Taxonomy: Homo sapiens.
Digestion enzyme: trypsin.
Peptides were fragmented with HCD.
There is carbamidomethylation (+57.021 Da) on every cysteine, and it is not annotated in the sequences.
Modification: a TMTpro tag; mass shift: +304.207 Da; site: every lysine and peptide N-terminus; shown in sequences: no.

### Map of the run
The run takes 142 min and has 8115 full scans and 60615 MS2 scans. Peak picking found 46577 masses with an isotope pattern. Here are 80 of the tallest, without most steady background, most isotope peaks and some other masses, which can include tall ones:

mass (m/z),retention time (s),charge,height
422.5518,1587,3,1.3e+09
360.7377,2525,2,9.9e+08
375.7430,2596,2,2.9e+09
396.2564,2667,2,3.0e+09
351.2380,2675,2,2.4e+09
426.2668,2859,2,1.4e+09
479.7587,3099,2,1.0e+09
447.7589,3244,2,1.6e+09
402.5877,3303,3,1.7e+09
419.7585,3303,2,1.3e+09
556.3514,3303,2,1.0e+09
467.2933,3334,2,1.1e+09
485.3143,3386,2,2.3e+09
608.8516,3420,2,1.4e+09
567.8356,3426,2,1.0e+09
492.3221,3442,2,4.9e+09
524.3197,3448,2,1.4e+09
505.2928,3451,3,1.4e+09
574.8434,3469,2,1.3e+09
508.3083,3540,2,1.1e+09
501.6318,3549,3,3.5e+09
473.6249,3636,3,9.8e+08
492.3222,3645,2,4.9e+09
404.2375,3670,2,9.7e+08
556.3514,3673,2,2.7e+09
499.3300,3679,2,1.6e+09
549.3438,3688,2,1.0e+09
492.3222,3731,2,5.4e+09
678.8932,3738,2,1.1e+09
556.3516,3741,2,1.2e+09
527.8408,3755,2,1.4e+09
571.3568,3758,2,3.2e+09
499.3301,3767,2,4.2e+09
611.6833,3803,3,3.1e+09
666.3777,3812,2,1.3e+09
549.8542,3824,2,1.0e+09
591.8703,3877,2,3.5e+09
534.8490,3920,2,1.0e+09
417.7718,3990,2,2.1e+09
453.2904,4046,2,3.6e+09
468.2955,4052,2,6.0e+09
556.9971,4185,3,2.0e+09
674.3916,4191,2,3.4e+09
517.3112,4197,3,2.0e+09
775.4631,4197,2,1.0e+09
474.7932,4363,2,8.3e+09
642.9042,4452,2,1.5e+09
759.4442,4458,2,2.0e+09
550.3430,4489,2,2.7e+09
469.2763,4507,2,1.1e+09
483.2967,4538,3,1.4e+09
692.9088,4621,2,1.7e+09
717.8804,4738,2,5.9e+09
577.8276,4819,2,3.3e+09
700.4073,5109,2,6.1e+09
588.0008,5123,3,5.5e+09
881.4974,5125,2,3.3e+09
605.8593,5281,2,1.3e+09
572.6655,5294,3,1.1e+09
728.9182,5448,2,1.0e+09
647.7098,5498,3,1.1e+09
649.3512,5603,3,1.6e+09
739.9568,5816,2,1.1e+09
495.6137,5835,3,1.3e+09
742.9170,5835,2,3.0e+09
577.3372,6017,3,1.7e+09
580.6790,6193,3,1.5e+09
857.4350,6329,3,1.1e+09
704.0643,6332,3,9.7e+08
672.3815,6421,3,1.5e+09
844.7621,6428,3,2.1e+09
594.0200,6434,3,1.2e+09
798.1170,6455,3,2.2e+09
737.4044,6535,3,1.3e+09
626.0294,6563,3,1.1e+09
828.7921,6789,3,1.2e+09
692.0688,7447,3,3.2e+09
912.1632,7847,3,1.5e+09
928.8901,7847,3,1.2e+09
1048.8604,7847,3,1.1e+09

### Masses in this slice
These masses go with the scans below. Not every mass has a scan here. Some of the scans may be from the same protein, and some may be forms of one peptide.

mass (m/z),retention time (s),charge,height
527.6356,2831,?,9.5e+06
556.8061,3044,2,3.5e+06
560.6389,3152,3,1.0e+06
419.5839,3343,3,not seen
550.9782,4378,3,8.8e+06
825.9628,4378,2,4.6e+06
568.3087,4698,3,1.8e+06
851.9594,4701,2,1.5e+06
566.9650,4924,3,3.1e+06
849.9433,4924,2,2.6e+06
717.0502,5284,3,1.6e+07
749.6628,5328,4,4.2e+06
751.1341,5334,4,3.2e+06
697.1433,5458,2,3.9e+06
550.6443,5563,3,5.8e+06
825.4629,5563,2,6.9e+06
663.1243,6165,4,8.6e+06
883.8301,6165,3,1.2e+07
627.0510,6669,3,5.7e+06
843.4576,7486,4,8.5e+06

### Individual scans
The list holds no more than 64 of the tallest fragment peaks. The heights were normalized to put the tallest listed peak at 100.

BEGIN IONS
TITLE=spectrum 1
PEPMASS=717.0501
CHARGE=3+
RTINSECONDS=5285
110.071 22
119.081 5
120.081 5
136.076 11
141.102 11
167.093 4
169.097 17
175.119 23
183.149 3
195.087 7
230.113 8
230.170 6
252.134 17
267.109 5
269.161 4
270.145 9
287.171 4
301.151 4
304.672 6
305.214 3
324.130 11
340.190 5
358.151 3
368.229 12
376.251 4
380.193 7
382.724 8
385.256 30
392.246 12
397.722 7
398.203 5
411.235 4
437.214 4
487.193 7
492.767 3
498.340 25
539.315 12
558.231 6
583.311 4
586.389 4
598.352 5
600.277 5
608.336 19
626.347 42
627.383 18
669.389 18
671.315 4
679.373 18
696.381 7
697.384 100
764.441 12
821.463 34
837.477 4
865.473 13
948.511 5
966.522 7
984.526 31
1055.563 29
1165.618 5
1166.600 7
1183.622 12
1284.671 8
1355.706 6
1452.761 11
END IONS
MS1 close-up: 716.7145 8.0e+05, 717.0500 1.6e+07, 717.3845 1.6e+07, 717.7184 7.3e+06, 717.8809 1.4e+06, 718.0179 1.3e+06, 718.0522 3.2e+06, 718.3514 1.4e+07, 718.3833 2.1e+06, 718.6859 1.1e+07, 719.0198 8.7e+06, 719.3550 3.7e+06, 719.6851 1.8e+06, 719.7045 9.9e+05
Call: SFSAPATQAYGHEIPLR
Match probability: 0.99
Protein: Tensin-1 (TNS1, Q9HBL0)
What each peak is: 110.07 immonium H | 120.08 immonium F | 136.08 immonium Y | 141.10 int AP-CO | 167.09 int GH-CO | 169.10 int AP | 175.12 y1 | 195.09 int GH | 230.11 int TQ | 252.13 int PAT-H2O | 267.11 int HE | 270.15 int PAT | 301.15 int ATQ | 305.21 tag ion | 324.13 int GHE | 358.15 int YGH | 368.23 y3-NH3 | 380.19 int HEI | 382.72 y6++ | 385.26 y3 | 392.25 b1 | 398.20 int PATQ | 411.24 y7++ | 437.21 int GHEI | 487.19 int YGHE | 492.77 y8++ | 498.34 y4 | 539.32 b2 | 583.31 y10-H2O++ | 598.35 a3 | 608.34 b3-H2O | 626.35 b3 | 627.38 y5 | 669.39 a4 | 679.37 b4-H2O | 697.38 b4 | 764.44 y6 | 821.46 y7 | 837.48 a6 | 865.47 b6 | 948.51 b7-H2O | 966.52 b7 | 984.53 y8 | 1055.56 y9 | 1165.62 b9 | 1166.60 y10-NH3 | 1183.62 y10 | 1284.67 y11 | 1355.71 y12 | 1452.76 y13

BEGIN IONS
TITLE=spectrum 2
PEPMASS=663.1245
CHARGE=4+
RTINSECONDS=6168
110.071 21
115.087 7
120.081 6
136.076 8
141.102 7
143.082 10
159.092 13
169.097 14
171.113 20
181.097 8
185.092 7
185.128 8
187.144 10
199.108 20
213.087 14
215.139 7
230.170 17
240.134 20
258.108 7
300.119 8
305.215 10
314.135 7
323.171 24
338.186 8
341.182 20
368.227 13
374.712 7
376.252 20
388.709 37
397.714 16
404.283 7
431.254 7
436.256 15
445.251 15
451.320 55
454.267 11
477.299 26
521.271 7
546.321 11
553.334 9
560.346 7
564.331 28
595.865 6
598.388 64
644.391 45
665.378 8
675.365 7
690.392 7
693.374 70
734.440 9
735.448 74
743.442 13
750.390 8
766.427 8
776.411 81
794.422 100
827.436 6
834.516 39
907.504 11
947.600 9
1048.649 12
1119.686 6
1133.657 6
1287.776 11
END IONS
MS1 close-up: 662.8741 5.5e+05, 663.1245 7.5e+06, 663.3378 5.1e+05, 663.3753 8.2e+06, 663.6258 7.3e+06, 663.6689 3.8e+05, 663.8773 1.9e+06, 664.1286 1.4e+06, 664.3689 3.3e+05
Call: ATSETLAADPTPAATIVHFK
Match probability: 0.99
Protein: Tensin-1 (TNS1, Q9HBL0)
What each peak is: 110.07 immonium H | 115.09 int AA-CO | 120.08 immonium F | 141.10 int PA-CO | 143.08 int AA | 169.10 int PA | 171.11 int PT-CO | 181.10 int PT-H2O | 185.09 int DP-CO | 185.13 int LA | 187.14 int TL-CO | 199.11 int PT | 213.09 int DP | 215.14 int TL | 240.13 int PAA | 258.11 int AAD | 305.22 tag ion | 314.14 int DPT | 341.18 int TPAA | 368.23 y3++ | 376.25 b1 | 451.32 y1 | 454.27 int PAATI | 477.30 b2 | 546.32 b3-H2O | 553.33 int PAATIV | 560.35 y7++ | 564.33 b3 | 595.87 y8++ | 598.39 y2 | 644.39 y9++ | 665.38 a4 | 675.37 b4-H2O | 693.37 b4 | 734.44 y11-H2O++ | 735.45 y3 | 743.44 y11++ | 766.43 a5 | 776.41 b5-H2O | 794.42 b5 | 834.52 y4 | 907.50 b6 | 947.60 y5 | 1048.65 y6 | 1119.69 y7 | 1287.78 y9

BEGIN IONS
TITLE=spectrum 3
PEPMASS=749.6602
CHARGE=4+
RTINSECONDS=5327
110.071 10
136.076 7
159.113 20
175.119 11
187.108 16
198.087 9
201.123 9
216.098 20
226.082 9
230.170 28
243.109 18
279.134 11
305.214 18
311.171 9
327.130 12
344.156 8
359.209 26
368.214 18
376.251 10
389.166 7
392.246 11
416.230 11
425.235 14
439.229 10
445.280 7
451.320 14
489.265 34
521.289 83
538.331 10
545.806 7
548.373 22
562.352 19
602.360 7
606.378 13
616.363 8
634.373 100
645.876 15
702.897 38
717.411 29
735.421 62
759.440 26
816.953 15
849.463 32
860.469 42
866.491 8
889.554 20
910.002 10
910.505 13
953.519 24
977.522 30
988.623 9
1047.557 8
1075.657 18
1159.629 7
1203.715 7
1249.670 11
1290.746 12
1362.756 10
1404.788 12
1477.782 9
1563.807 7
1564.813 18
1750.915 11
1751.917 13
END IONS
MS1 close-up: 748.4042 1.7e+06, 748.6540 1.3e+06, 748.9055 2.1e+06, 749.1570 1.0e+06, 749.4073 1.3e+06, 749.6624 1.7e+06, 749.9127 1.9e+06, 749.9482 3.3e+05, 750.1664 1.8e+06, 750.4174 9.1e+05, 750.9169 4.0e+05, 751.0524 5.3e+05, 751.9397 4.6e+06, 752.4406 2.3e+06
Call: SEITNQLSVSDINSQSVGGARPK
Match probability: 0.99
Protein: Zinc finger FYVE domain-containing protein 16 (ZFYVE16, Q7Z3T8)
What each peak is: 159.11 int SV-CO | 187.11 int SV | 198.09 int TN-H2O | 201.12 int LS | 216.10 int TN | 243.11 int NQ | 305.21 tag ion | 344.16 int TNQ | 389.17 int SVSD | 392.25 b1 | 445.28 y6++ | 451.32 y1 | 521.29 b2 | 538.33 y8++ | 548.37 y2 | 602.36 y9++ | 606.38 a3 | 616.36 b3-H2O | 634.37 b3 | 645.88 y10++ | 702.90 y11++ | 717.41 b4-H2O | 735.42 b4 | 759.44 y12++ | 816.95 y13++ | 849.46 b5 | 860.47 y14++ | 889.55 y6 | 910.00 y15++ | 910.51 y15++ 13C | 953.52 y16++ | 977.52 b6 | 988.62 y7 | 1075.66 y8 | 1159.63 b8-H2O | 1203.72 y9 | 1290.75 y10 | 1404.79 y11

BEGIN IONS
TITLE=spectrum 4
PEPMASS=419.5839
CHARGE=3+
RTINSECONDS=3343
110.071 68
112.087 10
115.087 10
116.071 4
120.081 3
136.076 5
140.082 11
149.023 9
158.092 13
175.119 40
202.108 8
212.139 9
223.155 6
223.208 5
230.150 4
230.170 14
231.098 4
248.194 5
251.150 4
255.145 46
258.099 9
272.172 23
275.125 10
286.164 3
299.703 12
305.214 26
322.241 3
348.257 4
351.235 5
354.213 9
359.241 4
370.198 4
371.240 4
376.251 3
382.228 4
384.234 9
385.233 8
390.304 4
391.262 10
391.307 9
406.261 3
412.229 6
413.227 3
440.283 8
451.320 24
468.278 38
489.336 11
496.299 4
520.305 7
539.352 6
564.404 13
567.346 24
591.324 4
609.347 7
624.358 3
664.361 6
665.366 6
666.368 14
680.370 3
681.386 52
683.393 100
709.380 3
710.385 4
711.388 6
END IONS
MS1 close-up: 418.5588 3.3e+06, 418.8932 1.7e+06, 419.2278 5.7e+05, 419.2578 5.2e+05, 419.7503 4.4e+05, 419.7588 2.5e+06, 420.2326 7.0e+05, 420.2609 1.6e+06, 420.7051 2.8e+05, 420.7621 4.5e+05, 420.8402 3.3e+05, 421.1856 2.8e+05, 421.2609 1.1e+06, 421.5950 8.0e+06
Call: TNLQHAIR
Match probability: 0.98
Protein: Isoform 2 of Cohesin subunit SA-2 (STAG2, Q8N3U4-2)
What each peak is: 110.07 immonium H | 112.09 immonium R-NH3 | 158.09 y1-NH3 | 175.12 y1 | 305.21 tag ion | 359.24 y3 | 406.26 b1 | 496.30 y4 | 520.31 b2 | 624.36 y5

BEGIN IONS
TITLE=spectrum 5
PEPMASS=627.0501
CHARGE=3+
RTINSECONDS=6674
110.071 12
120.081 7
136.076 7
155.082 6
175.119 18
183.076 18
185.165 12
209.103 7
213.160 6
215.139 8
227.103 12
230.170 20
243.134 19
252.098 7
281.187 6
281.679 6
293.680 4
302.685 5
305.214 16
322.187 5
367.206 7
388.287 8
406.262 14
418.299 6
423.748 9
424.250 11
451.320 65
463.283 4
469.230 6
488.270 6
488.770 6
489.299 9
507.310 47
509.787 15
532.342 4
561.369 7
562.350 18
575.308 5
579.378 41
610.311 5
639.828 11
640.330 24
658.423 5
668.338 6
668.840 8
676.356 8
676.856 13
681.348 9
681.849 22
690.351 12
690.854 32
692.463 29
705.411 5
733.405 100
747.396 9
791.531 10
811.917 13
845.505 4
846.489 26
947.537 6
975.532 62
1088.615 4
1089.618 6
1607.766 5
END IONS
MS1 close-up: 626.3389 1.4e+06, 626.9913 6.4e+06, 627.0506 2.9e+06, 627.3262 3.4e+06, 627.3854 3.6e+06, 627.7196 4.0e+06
Call: TTPELEIVLQK
Match probability: 0.99
Protein: Elongator complex protein 1 (ELP1, O95163)
What each peak is: 185.17 int IV-CO | 213.16 int IV | 215.14 int EL-CO | 227.10 int PE | 243.13 int EL | 281.68 y2-NH3++ | 305.21 tag ion | 406.26 b1 | 451.32 y1 | 469.23 int PELE | 489.30 b2-H2O | 507.31 b2 | 561.37 y2-H2O | 562.35 y2-NH3 | 579.38 y2 | 692.46 y3 | 705.41 a4 | 733.41 b4 | 791.53 y4 | 846.49 b5 | 947.54 a6 | 975.53 b6 | 1088.62 b7

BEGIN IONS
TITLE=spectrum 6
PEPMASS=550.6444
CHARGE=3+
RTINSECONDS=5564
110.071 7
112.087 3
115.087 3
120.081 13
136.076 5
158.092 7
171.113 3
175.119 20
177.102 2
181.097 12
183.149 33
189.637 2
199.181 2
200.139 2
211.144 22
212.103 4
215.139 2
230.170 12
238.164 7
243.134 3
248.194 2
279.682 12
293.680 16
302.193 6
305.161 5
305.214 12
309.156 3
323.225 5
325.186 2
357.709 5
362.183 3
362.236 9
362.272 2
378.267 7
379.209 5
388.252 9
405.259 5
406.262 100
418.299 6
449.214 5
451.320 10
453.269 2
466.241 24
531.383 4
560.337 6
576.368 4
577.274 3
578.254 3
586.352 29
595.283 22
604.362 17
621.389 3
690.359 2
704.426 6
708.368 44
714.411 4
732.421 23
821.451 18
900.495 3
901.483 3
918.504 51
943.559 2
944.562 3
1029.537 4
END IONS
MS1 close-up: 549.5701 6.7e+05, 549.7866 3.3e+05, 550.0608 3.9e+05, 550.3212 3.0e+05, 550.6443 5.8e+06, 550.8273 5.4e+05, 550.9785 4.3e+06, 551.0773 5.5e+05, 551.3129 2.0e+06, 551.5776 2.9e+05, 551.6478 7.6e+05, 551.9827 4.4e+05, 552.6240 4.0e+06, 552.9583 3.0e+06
Call: TPTQPLLESGFR
Match probability: 0.99
Protein: Tensin-1 (TNS1, Q9HBL0)
What each peak is: 112.09 immonium R-NH3 | 120.08 immonium F | 158.09 y1-NH3 | 175.12 y1 | 183.15 int PL-CO | 211.14 int PL | 215.14 int LE-CO | 243.13 int LE | 305.16 y2-NH3 | 305.21 tag ion | 362.18 y3-NH3 | 378.27 a1 | 379.21 y3 | 406.26 b1 | 449.21 y4-NH3 | 453.27 int PLLE | 466.24 y4 | 576.37 a3 | 577.27 y5-H2O | 578.25 y5-NH3 | 586.35 b3-H2O | 595.28 y5 | 604.36 b3 | 690.36 y6-H2O | 704.43 a4 | 708.37 y6 | 714.41 b4-H2O | 732.42 b4 | 821.45 y7 | 900.50 y8-H2O | 901.48 y8-NH3 | 918.50 y8 | 1029.54 y9-NH3

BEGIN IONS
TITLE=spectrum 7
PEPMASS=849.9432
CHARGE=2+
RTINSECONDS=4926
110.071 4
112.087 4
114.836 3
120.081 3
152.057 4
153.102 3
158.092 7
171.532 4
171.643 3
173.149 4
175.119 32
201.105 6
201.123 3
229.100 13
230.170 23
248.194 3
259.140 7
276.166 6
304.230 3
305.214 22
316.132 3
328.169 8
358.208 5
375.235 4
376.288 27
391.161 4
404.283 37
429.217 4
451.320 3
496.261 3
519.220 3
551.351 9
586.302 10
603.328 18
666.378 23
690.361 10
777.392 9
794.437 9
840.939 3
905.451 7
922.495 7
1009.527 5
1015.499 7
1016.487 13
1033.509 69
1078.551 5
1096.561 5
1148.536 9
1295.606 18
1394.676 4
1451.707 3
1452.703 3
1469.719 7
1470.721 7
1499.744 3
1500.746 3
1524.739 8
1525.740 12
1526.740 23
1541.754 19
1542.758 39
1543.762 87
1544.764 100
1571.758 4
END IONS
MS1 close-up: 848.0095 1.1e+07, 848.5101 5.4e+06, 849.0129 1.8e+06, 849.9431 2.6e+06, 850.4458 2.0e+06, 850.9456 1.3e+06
Call: VFDQQSSPMVTR
Match probability: 0.99
Protein: Phosphatidylinositol 3,4,5-trisphosphate 5-phosphatase 2 (INPPL1, O15357)
What each peak is: 112.09 immonium R-NH3 | 120.08 immonium F | 158.09 y1-NH3 | 175.12 y1 | 201.11 int PM-CO | 201.12 int VT | 229.10 int PM | 259.14 y2-NH3 | 276.17 y2 | 305.21 tag ion | 316.13 int SPM | 328.17 int PMV | 358.21 y3-NH3 | 375.24 y3 | 376.29 a1 | 391.16 int FDQ | 404.28 b1 | 429.22 int PMVT | 519.22 int FDQQ | 551.35 b2 | 586.30 y5-NH3 | 603.33 y5 | 666.38 b3 | 690.36 y6 | 777.39 y7 | 794.44 b4 | 840.94 precursor-H2O++ | 905.45 y8 | 922.50 b5 | 1009.53 b6 | 1015.50 y9-H2O | 1016.49 y9-NH3 | 1033.51 y9 | 1078.55 b7-H2O | 1096.56 b7 | 1148.54 y10 | 1295.61 y11

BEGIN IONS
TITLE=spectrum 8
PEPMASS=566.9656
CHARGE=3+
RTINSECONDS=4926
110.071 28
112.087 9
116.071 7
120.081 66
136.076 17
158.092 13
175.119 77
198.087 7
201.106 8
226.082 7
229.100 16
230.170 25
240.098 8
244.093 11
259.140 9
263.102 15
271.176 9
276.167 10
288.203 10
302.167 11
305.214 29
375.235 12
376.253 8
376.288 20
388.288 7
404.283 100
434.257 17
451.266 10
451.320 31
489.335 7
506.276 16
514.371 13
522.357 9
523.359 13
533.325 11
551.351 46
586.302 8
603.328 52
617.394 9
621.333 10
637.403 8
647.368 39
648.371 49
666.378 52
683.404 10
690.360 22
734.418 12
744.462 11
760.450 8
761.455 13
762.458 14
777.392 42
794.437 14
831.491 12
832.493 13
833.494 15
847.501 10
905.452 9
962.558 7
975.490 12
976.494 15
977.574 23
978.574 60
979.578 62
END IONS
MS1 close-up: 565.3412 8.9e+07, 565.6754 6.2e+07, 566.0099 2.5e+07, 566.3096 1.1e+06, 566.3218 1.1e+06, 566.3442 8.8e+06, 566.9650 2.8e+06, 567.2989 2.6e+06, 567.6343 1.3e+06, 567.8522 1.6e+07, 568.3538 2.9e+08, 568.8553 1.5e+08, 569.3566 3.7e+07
Same neutral mass as scan 7, at another charge and at about the same time. Shared peaks include scan 7's b4, y1, y2, y3, y5, y6, y7 and y8.
Call: VFDQQSSPMVTR
Match probability: 0.99
Protein: Phosphatidylinositol 3,4,5-trisphosphate 5-phosphatase 2 (INPPL1, O15357)
What each peak is: 112.09 immonium R-NH3 | 120.08 immonium F | 158.09 y1-NH3 | 175.12 y1 | 201.11 int PM-CO | 229.10 int PM | 244.09 int DQ | 259.14 y2-NH3 | 263.10 int FD | 276.17 y2 | 302.17 y5++ | 305.21 tag ion | 375.24 y3 | 376.29 a1 | 404.28 b1 | 506.28 y4 | 523.36 a2 | 551.35 b2 | 586.30 y5-NH3 | 603.33 y5 | 648.37 b3-H2O | 666.38 b3 | 690.36 y6 | 777.39 y7 | 794.44 b4 | 905.45 y8

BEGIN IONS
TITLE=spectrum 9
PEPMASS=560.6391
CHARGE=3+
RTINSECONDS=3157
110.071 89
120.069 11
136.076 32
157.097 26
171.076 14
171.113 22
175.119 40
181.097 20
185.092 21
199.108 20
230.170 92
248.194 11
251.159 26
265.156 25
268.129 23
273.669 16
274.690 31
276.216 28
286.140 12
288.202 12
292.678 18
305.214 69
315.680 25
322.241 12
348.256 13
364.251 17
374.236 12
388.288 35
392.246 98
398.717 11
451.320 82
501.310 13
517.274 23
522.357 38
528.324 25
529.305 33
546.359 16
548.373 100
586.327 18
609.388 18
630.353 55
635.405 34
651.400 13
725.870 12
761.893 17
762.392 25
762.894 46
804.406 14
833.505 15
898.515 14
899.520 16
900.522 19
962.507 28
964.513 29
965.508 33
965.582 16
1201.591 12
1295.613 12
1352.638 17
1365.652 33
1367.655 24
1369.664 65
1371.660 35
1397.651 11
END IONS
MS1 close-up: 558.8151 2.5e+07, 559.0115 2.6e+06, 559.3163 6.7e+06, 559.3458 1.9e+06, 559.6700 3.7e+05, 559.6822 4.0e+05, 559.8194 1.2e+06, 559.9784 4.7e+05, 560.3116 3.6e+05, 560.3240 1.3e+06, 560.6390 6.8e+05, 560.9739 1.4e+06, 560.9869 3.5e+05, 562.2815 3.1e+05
Call: ARDYCTSAK
Match probability: 0.98
Protein: COP9 signalosome complex subunit 1 (GPS1, Q13098)
What each peak is: 136.08 immonium Y | 305.21 tag ion | 315.68 b3-NH3++ | 348.26 a1 | 451.32 y1 | 517.27 y6++ | 522.36 y2 | 609.39 y3 | 630.35 b3-NH3

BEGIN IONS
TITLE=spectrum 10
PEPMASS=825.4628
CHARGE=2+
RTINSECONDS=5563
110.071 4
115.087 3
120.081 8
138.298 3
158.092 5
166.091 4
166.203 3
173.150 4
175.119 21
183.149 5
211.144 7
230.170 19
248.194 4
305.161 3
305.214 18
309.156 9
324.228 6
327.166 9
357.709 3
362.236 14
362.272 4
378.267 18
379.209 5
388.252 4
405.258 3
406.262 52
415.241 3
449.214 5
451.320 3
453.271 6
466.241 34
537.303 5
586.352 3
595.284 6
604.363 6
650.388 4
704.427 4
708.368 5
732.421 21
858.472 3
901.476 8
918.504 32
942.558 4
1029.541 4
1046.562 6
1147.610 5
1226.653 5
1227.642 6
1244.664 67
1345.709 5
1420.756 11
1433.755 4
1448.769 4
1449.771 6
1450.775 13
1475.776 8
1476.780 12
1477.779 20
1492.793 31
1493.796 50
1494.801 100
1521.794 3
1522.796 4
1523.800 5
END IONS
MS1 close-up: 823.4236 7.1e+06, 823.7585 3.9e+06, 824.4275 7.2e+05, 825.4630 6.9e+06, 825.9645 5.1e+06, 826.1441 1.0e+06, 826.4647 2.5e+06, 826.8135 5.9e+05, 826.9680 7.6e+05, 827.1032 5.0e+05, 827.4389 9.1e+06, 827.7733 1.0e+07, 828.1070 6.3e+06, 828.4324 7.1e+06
Same neutral mass as scan 6, in a different charge state and at about the same time. The peaks in common include scan 6's b3, b4, y1, y3, y4, y5, y6 and y8.
Call: TPTQPLLESGFR
Match probability: 0.99
Protein: Tensin-1 (TNS1, Q9HBL0)
What each peak is: 120.08 immonium F | 158.09 y1-NH3 | 175.12 y1 | 183.15 int PL-CO | 211.14 int PL | 305.16 y2-NH3 | 305.21 tag ion | 309.16 int PTQ-H2O | 324.23 int PLL | 327.17 int PTQ | 378.27 a1 | 379.21 y3 | 406.26 b1 | 449.21 y4-NH3 | 453.27 int PLLE | 466.24 y4 | 537.30 int PTQPL | 586.35 b3-H2O | 595.28 y5 | 604.36 b3 | 650.39 int PTQPLL | 704.43 a4 | 708.37 y6 | 732.42 b4 | 901.48 y8-NH3 | 918.50 y8 | 942.56 b6 | 1029.54 y9-NH3 | 1046.56 y9 | 1147.61 y10 | 1226.65 y11-H2O | 1227.64 y11-NH3 | 1244.66 y11

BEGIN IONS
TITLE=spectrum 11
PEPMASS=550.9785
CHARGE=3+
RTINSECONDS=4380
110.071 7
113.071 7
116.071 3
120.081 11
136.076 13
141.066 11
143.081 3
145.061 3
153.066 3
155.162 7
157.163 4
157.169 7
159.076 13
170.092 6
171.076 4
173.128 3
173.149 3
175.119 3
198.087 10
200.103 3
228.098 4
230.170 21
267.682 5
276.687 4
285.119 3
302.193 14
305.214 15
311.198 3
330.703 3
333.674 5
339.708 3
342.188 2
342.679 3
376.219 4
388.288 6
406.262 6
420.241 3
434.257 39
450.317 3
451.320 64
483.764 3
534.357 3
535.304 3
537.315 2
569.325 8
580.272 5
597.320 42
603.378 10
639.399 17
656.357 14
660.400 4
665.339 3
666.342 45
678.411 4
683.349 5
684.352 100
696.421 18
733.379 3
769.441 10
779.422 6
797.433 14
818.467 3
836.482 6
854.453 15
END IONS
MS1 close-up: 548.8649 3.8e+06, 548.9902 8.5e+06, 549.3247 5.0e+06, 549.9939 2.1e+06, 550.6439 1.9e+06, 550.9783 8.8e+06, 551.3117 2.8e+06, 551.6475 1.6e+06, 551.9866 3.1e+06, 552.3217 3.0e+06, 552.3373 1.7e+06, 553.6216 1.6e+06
Call: EYSIGTGSTK
Match probability: 0.99
Protein: Interferon-induced, double-stranded RNA-activated protein kinase (EIF2AK2, P19525)
What each peak is: 136.08 immonium Y | 141.07 int GT-H2O | 145.06 int GS | 159.08 int GT | 267.68 y2-H2O++ | 276.69 y2++ | 305.21 tag ion | 311.20 y3-H2O++ | 339.71 y4-H2O++ | 406.26 a1 | 434.26 b1 | 451.32 y1 | 534.36 y2-H2O | 569.33 a2 | 597.32 b2 | 639.40 y3 | 656.36 a3 | 666.34 b3-H2O | 678.41 y4-H2O | 684.35 b3 | 696.42 y4 | 769.44 a4 | 779.42 b4-H2O | 797.43 b4 | 836.48 y6-H2O | 854.45 b5

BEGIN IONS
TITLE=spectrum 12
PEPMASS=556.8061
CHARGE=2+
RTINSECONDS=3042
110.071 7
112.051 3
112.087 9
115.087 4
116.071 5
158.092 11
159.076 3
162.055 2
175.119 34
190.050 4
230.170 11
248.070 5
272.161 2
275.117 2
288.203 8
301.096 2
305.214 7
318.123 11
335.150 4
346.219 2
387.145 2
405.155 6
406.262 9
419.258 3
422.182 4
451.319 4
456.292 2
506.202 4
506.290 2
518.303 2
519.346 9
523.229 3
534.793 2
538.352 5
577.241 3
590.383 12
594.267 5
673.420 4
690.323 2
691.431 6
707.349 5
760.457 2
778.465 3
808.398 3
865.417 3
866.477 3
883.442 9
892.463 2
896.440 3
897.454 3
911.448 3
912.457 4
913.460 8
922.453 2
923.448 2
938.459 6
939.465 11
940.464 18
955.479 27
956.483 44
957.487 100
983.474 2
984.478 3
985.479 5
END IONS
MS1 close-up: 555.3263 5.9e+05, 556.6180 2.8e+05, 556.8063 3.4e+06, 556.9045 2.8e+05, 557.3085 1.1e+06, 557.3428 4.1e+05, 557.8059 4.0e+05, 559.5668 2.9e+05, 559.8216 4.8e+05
Call: TLATSCR
Match probability: 0.99
Protein: Phosphatidylinositol 3,4,5-trisphosphate 5-phosphatase 2 (INPPL1, O15357)
What each peak is: 112.09 immonium R-NH3 | 158.09 y1-NH3 | 175.12 y1 | 305.21 tag ion | 318.12 y2-NH3 | 335.15 y2 | 405.16 y3-NH3 | 406.26 b1 | 422.18 y3 | 506.20 y4-NH3 | 519.35 b2 | 523.23 y4 | 577.24 y5-NH3 | 590.38 b3 | 594.27 y5 | 673.42 b4-H2O | 690.32 y6-NH3 | 691.43 b4 | 707.35 y6 | 760.46 b5-H2O | 778.47 b5

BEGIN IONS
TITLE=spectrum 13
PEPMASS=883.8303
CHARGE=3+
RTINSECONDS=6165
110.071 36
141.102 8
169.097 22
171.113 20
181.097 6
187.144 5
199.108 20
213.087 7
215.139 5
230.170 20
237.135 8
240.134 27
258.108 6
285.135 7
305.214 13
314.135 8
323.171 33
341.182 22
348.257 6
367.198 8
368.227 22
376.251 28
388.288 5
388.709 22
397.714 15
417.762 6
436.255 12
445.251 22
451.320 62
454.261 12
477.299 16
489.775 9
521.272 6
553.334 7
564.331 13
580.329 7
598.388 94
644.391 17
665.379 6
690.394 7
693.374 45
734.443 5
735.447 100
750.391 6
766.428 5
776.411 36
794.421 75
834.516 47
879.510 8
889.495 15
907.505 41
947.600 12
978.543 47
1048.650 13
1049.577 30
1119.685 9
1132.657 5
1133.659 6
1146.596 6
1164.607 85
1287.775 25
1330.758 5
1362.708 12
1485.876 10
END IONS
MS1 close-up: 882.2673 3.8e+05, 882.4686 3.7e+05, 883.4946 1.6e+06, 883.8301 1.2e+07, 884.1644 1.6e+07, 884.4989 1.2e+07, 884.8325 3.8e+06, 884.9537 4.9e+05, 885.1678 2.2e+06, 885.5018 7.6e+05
The same neutral mass as scan 2, at another charge and at about the same time. Recurring here: that scan's y3, y3++, y4, y5, y6, y7, y9 and y9++.
Call: ATSETLAADPTPAATIVHFK
Match probability: 0.99
Protein: Tensin-1 (TNS1, Q9HBL0)
What each peak is: 110.07 immonium H | 141.10 int PA-CO | 169.10 int PA | 171.11 int PT-CO | 181.10 int PT-H2O | 187.14 int TL-CO | 199.11 int PT | 213.09 int DP | 215.14 int TL | 237.14 int VH | 240.13 int PAA | 258.11 int AAD | 285.14 int HF | 305.21 tag ion | 314.14 int DPT | 341.18 int TPAA | 348.26 a1 | 367.20 int PTPA | 368.23 y3++ | 376.25 b1 | 417.76 y4++ | 451.32 y1 | 477.30 b2 | 553.33 int PAATIV | 564.33 b3 | 598.39 y2 | 644.39 y9++ | 665.38 a4 | 693.37 b4 | 734.44 y11-H2O++ | 735.45 y3 | 766.43 a5 | 776.41 b5-H2O | 794.42 b5 | 834.52 y4 | 879.51 a6 | 889.50 b6-H2O | 907.51 b6 | 947.60 y5 | 978.54 b7 | 1048.65 y6 | 1049.58 b8 | 1119.69 y7 | 1146.60 b9-H2O | 1164.61 b9 | 1287.78 y9 | 1362.71 b11 | 1485.88 y11

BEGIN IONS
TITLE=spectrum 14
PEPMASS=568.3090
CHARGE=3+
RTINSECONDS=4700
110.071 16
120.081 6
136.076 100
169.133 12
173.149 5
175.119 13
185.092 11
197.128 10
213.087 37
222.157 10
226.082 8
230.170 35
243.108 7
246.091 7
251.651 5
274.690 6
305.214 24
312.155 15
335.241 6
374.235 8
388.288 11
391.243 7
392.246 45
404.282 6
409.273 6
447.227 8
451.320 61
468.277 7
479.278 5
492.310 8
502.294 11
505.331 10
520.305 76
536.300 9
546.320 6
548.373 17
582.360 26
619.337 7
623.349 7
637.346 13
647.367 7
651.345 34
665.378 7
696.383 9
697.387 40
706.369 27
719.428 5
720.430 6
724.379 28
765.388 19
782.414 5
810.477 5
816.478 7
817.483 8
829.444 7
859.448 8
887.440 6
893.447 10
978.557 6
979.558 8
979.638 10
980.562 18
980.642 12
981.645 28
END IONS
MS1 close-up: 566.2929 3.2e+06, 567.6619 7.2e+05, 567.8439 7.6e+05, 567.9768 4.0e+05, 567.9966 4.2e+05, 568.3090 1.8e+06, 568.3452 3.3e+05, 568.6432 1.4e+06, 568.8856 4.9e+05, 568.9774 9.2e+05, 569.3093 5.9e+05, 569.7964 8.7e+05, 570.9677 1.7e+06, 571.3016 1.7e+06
Call: SQMNQIDMK
Match probability: 0.99
Protein: Zinc finger FYVE domain-containing protein 16 (ZFYVE16, Q7Z3T8)
What each peak is: 305.21 tag ion | 392.25 b1 | 451.32 y1 | 492.31 a2 | 502.29 b2-H2O | 520.31 b2 | 582.36 y2 | 623.35 a3 | 651.35 b3 | 697.39 y3 | 765.39 b4 | 810.48 y4 | 893.45 b5

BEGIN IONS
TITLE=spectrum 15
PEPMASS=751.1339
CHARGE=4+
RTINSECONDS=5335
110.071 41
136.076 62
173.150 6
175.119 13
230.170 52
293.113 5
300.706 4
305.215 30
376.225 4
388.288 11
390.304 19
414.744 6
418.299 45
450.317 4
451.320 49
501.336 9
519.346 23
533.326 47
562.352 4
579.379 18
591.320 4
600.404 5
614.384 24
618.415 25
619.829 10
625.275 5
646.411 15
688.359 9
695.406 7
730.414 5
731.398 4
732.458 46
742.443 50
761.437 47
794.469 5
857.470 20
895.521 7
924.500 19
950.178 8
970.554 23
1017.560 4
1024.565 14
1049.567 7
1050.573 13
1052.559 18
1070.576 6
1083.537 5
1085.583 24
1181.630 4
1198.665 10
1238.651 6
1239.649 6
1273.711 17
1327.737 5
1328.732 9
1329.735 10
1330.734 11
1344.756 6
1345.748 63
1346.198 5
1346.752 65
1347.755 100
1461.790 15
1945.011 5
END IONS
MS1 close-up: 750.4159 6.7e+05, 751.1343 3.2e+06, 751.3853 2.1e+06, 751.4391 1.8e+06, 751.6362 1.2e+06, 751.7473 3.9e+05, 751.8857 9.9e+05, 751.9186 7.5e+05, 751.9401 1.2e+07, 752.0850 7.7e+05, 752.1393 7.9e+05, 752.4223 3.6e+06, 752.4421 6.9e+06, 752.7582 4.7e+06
Call: LTVNYEQCASGVHGPEGFHYK
Match probability: 0.99
Protein: Interferon-induced, double-stranded RNA-activated protein kinase (EIF2AK2, P19525)
What each peak is: 110.07 immonium H | 136.08 immonium Y | 305.22 tag ion | 376.23 y3++ | 390.30 a1 | 418.30 b1 | 451.32 y1 | 501.34 b2-H2O | 519.35 b2 | 591.32 y7++ | 600.40 b3-H2O | 614.38 y2 | 618.42 b3 | 619.83 y8++ | 688.36 y9++ | 732.46 b4 | 895.52 b5 | 1024.57 b6 | 1181.63 y7 | 1238.65 y8 | 1239.65 y8 13C
Apparently also in the isolation window: IDIDYQK, 2+, precursor 751.94. Ions: 533.33 b2 | 579.38 y2 | 646.41 b3 | 742.44 y3 | 761.44 b4 | 857.47 y4 | 924.50 b5 | 970.55 y5 | 1052.56 b6 | 1085.58 y6

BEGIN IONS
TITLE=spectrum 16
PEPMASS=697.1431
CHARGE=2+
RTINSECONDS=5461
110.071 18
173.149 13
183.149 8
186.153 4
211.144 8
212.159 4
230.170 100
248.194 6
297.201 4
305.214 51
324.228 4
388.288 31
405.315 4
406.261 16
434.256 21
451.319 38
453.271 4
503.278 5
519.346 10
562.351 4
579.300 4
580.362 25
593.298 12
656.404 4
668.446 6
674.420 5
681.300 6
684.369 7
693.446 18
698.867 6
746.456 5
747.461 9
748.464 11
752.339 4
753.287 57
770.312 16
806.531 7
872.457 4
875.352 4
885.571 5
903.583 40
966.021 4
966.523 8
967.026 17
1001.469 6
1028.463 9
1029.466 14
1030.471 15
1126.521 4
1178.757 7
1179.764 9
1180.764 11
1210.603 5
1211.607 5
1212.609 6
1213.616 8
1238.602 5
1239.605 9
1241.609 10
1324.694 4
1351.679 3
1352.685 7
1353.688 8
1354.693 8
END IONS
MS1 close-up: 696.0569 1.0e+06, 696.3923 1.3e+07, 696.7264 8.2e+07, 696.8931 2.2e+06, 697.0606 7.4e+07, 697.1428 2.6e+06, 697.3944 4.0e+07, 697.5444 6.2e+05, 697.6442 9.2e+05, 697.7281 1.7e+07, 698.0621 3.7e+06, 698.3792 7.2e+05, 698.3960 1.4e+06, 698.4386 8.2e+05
Call: no reliable match

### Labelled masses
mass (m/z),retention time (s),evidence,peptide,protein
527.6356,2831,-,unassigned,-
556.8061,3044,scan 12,TLATSCR,INPPL1
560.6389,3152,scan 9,ARDYCTSAK,GPS1
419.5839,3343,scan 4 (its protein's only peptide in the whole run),TNLQHAIR,STAG2 (rests on one peptide)
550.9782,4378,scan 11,EYSIGTGSTK,EIF2AK2
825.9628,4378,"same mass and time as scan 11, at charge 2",EYSIGTGSTK,EIF2AK2
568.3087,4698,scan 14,SQMNQIDMK,ZFYVE16
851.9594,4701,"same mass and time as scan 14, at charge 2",SQMNQIDMK,ZFYVE16
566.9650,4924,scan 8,VFDQQSSPMVTR,INPPL1
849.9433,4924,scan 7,VFDQQSSPMVTR,INPPL1
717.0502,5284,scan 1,SFSAPATQAYGHEIPLR,TNS1
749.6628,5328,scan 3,SEITNQLSVSDINSQSVGGARPK,ZFYVE16
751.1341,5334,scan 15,LTVNYEQCASGVHGPEGFHYK,EIF2AK2
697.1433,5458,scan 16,unassigned,-
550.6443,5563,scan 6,TPTQPLLESGFR,TNS1
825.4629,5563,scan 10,TPTQPLLESGFR,TNS1
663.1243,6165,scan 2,ATSETLAADPTPAATIVHFK,TNS1
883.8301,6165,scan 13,ATSETLAADPTPAATIVHFK,TNS1
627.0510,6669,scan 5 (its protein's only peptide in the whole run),TTPELEIVLQK,ELP1 (rests on one peptide)
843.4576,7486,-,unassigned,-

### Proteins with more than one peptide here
- Scans 1, 2, 6, 10 and 13: 3 peptides of Tensin-1 (TNS1, Q9HBL0). These scans cover residues 1150-1166, 1209-1220 and 1725-1744 of its 1839 residues.
- Scans 3 and 14: 2 peptides of Zinc finger FYVE domain-containing protein 16 (ZFYVE16, Q7Z3T8). These scans cover residues 559-567 and 628-650 of its 1539 residues.
- Scans 7, 8 and 12: 2 peptides of Phosphatidylinositol 3,4,5-trisphosphate 5-phosphatase 2 (INPPL1, O15357). These scans cover residues 210-216 and 235-246 of its 1258 residues.
- Scans 11 and 15: 2 peptides of Interferon-induced, double-stranded RNA-activated protein kinase (EIF2AK2, P19525). These scans cover residues 114-134 and 141-150 of its 551 residues.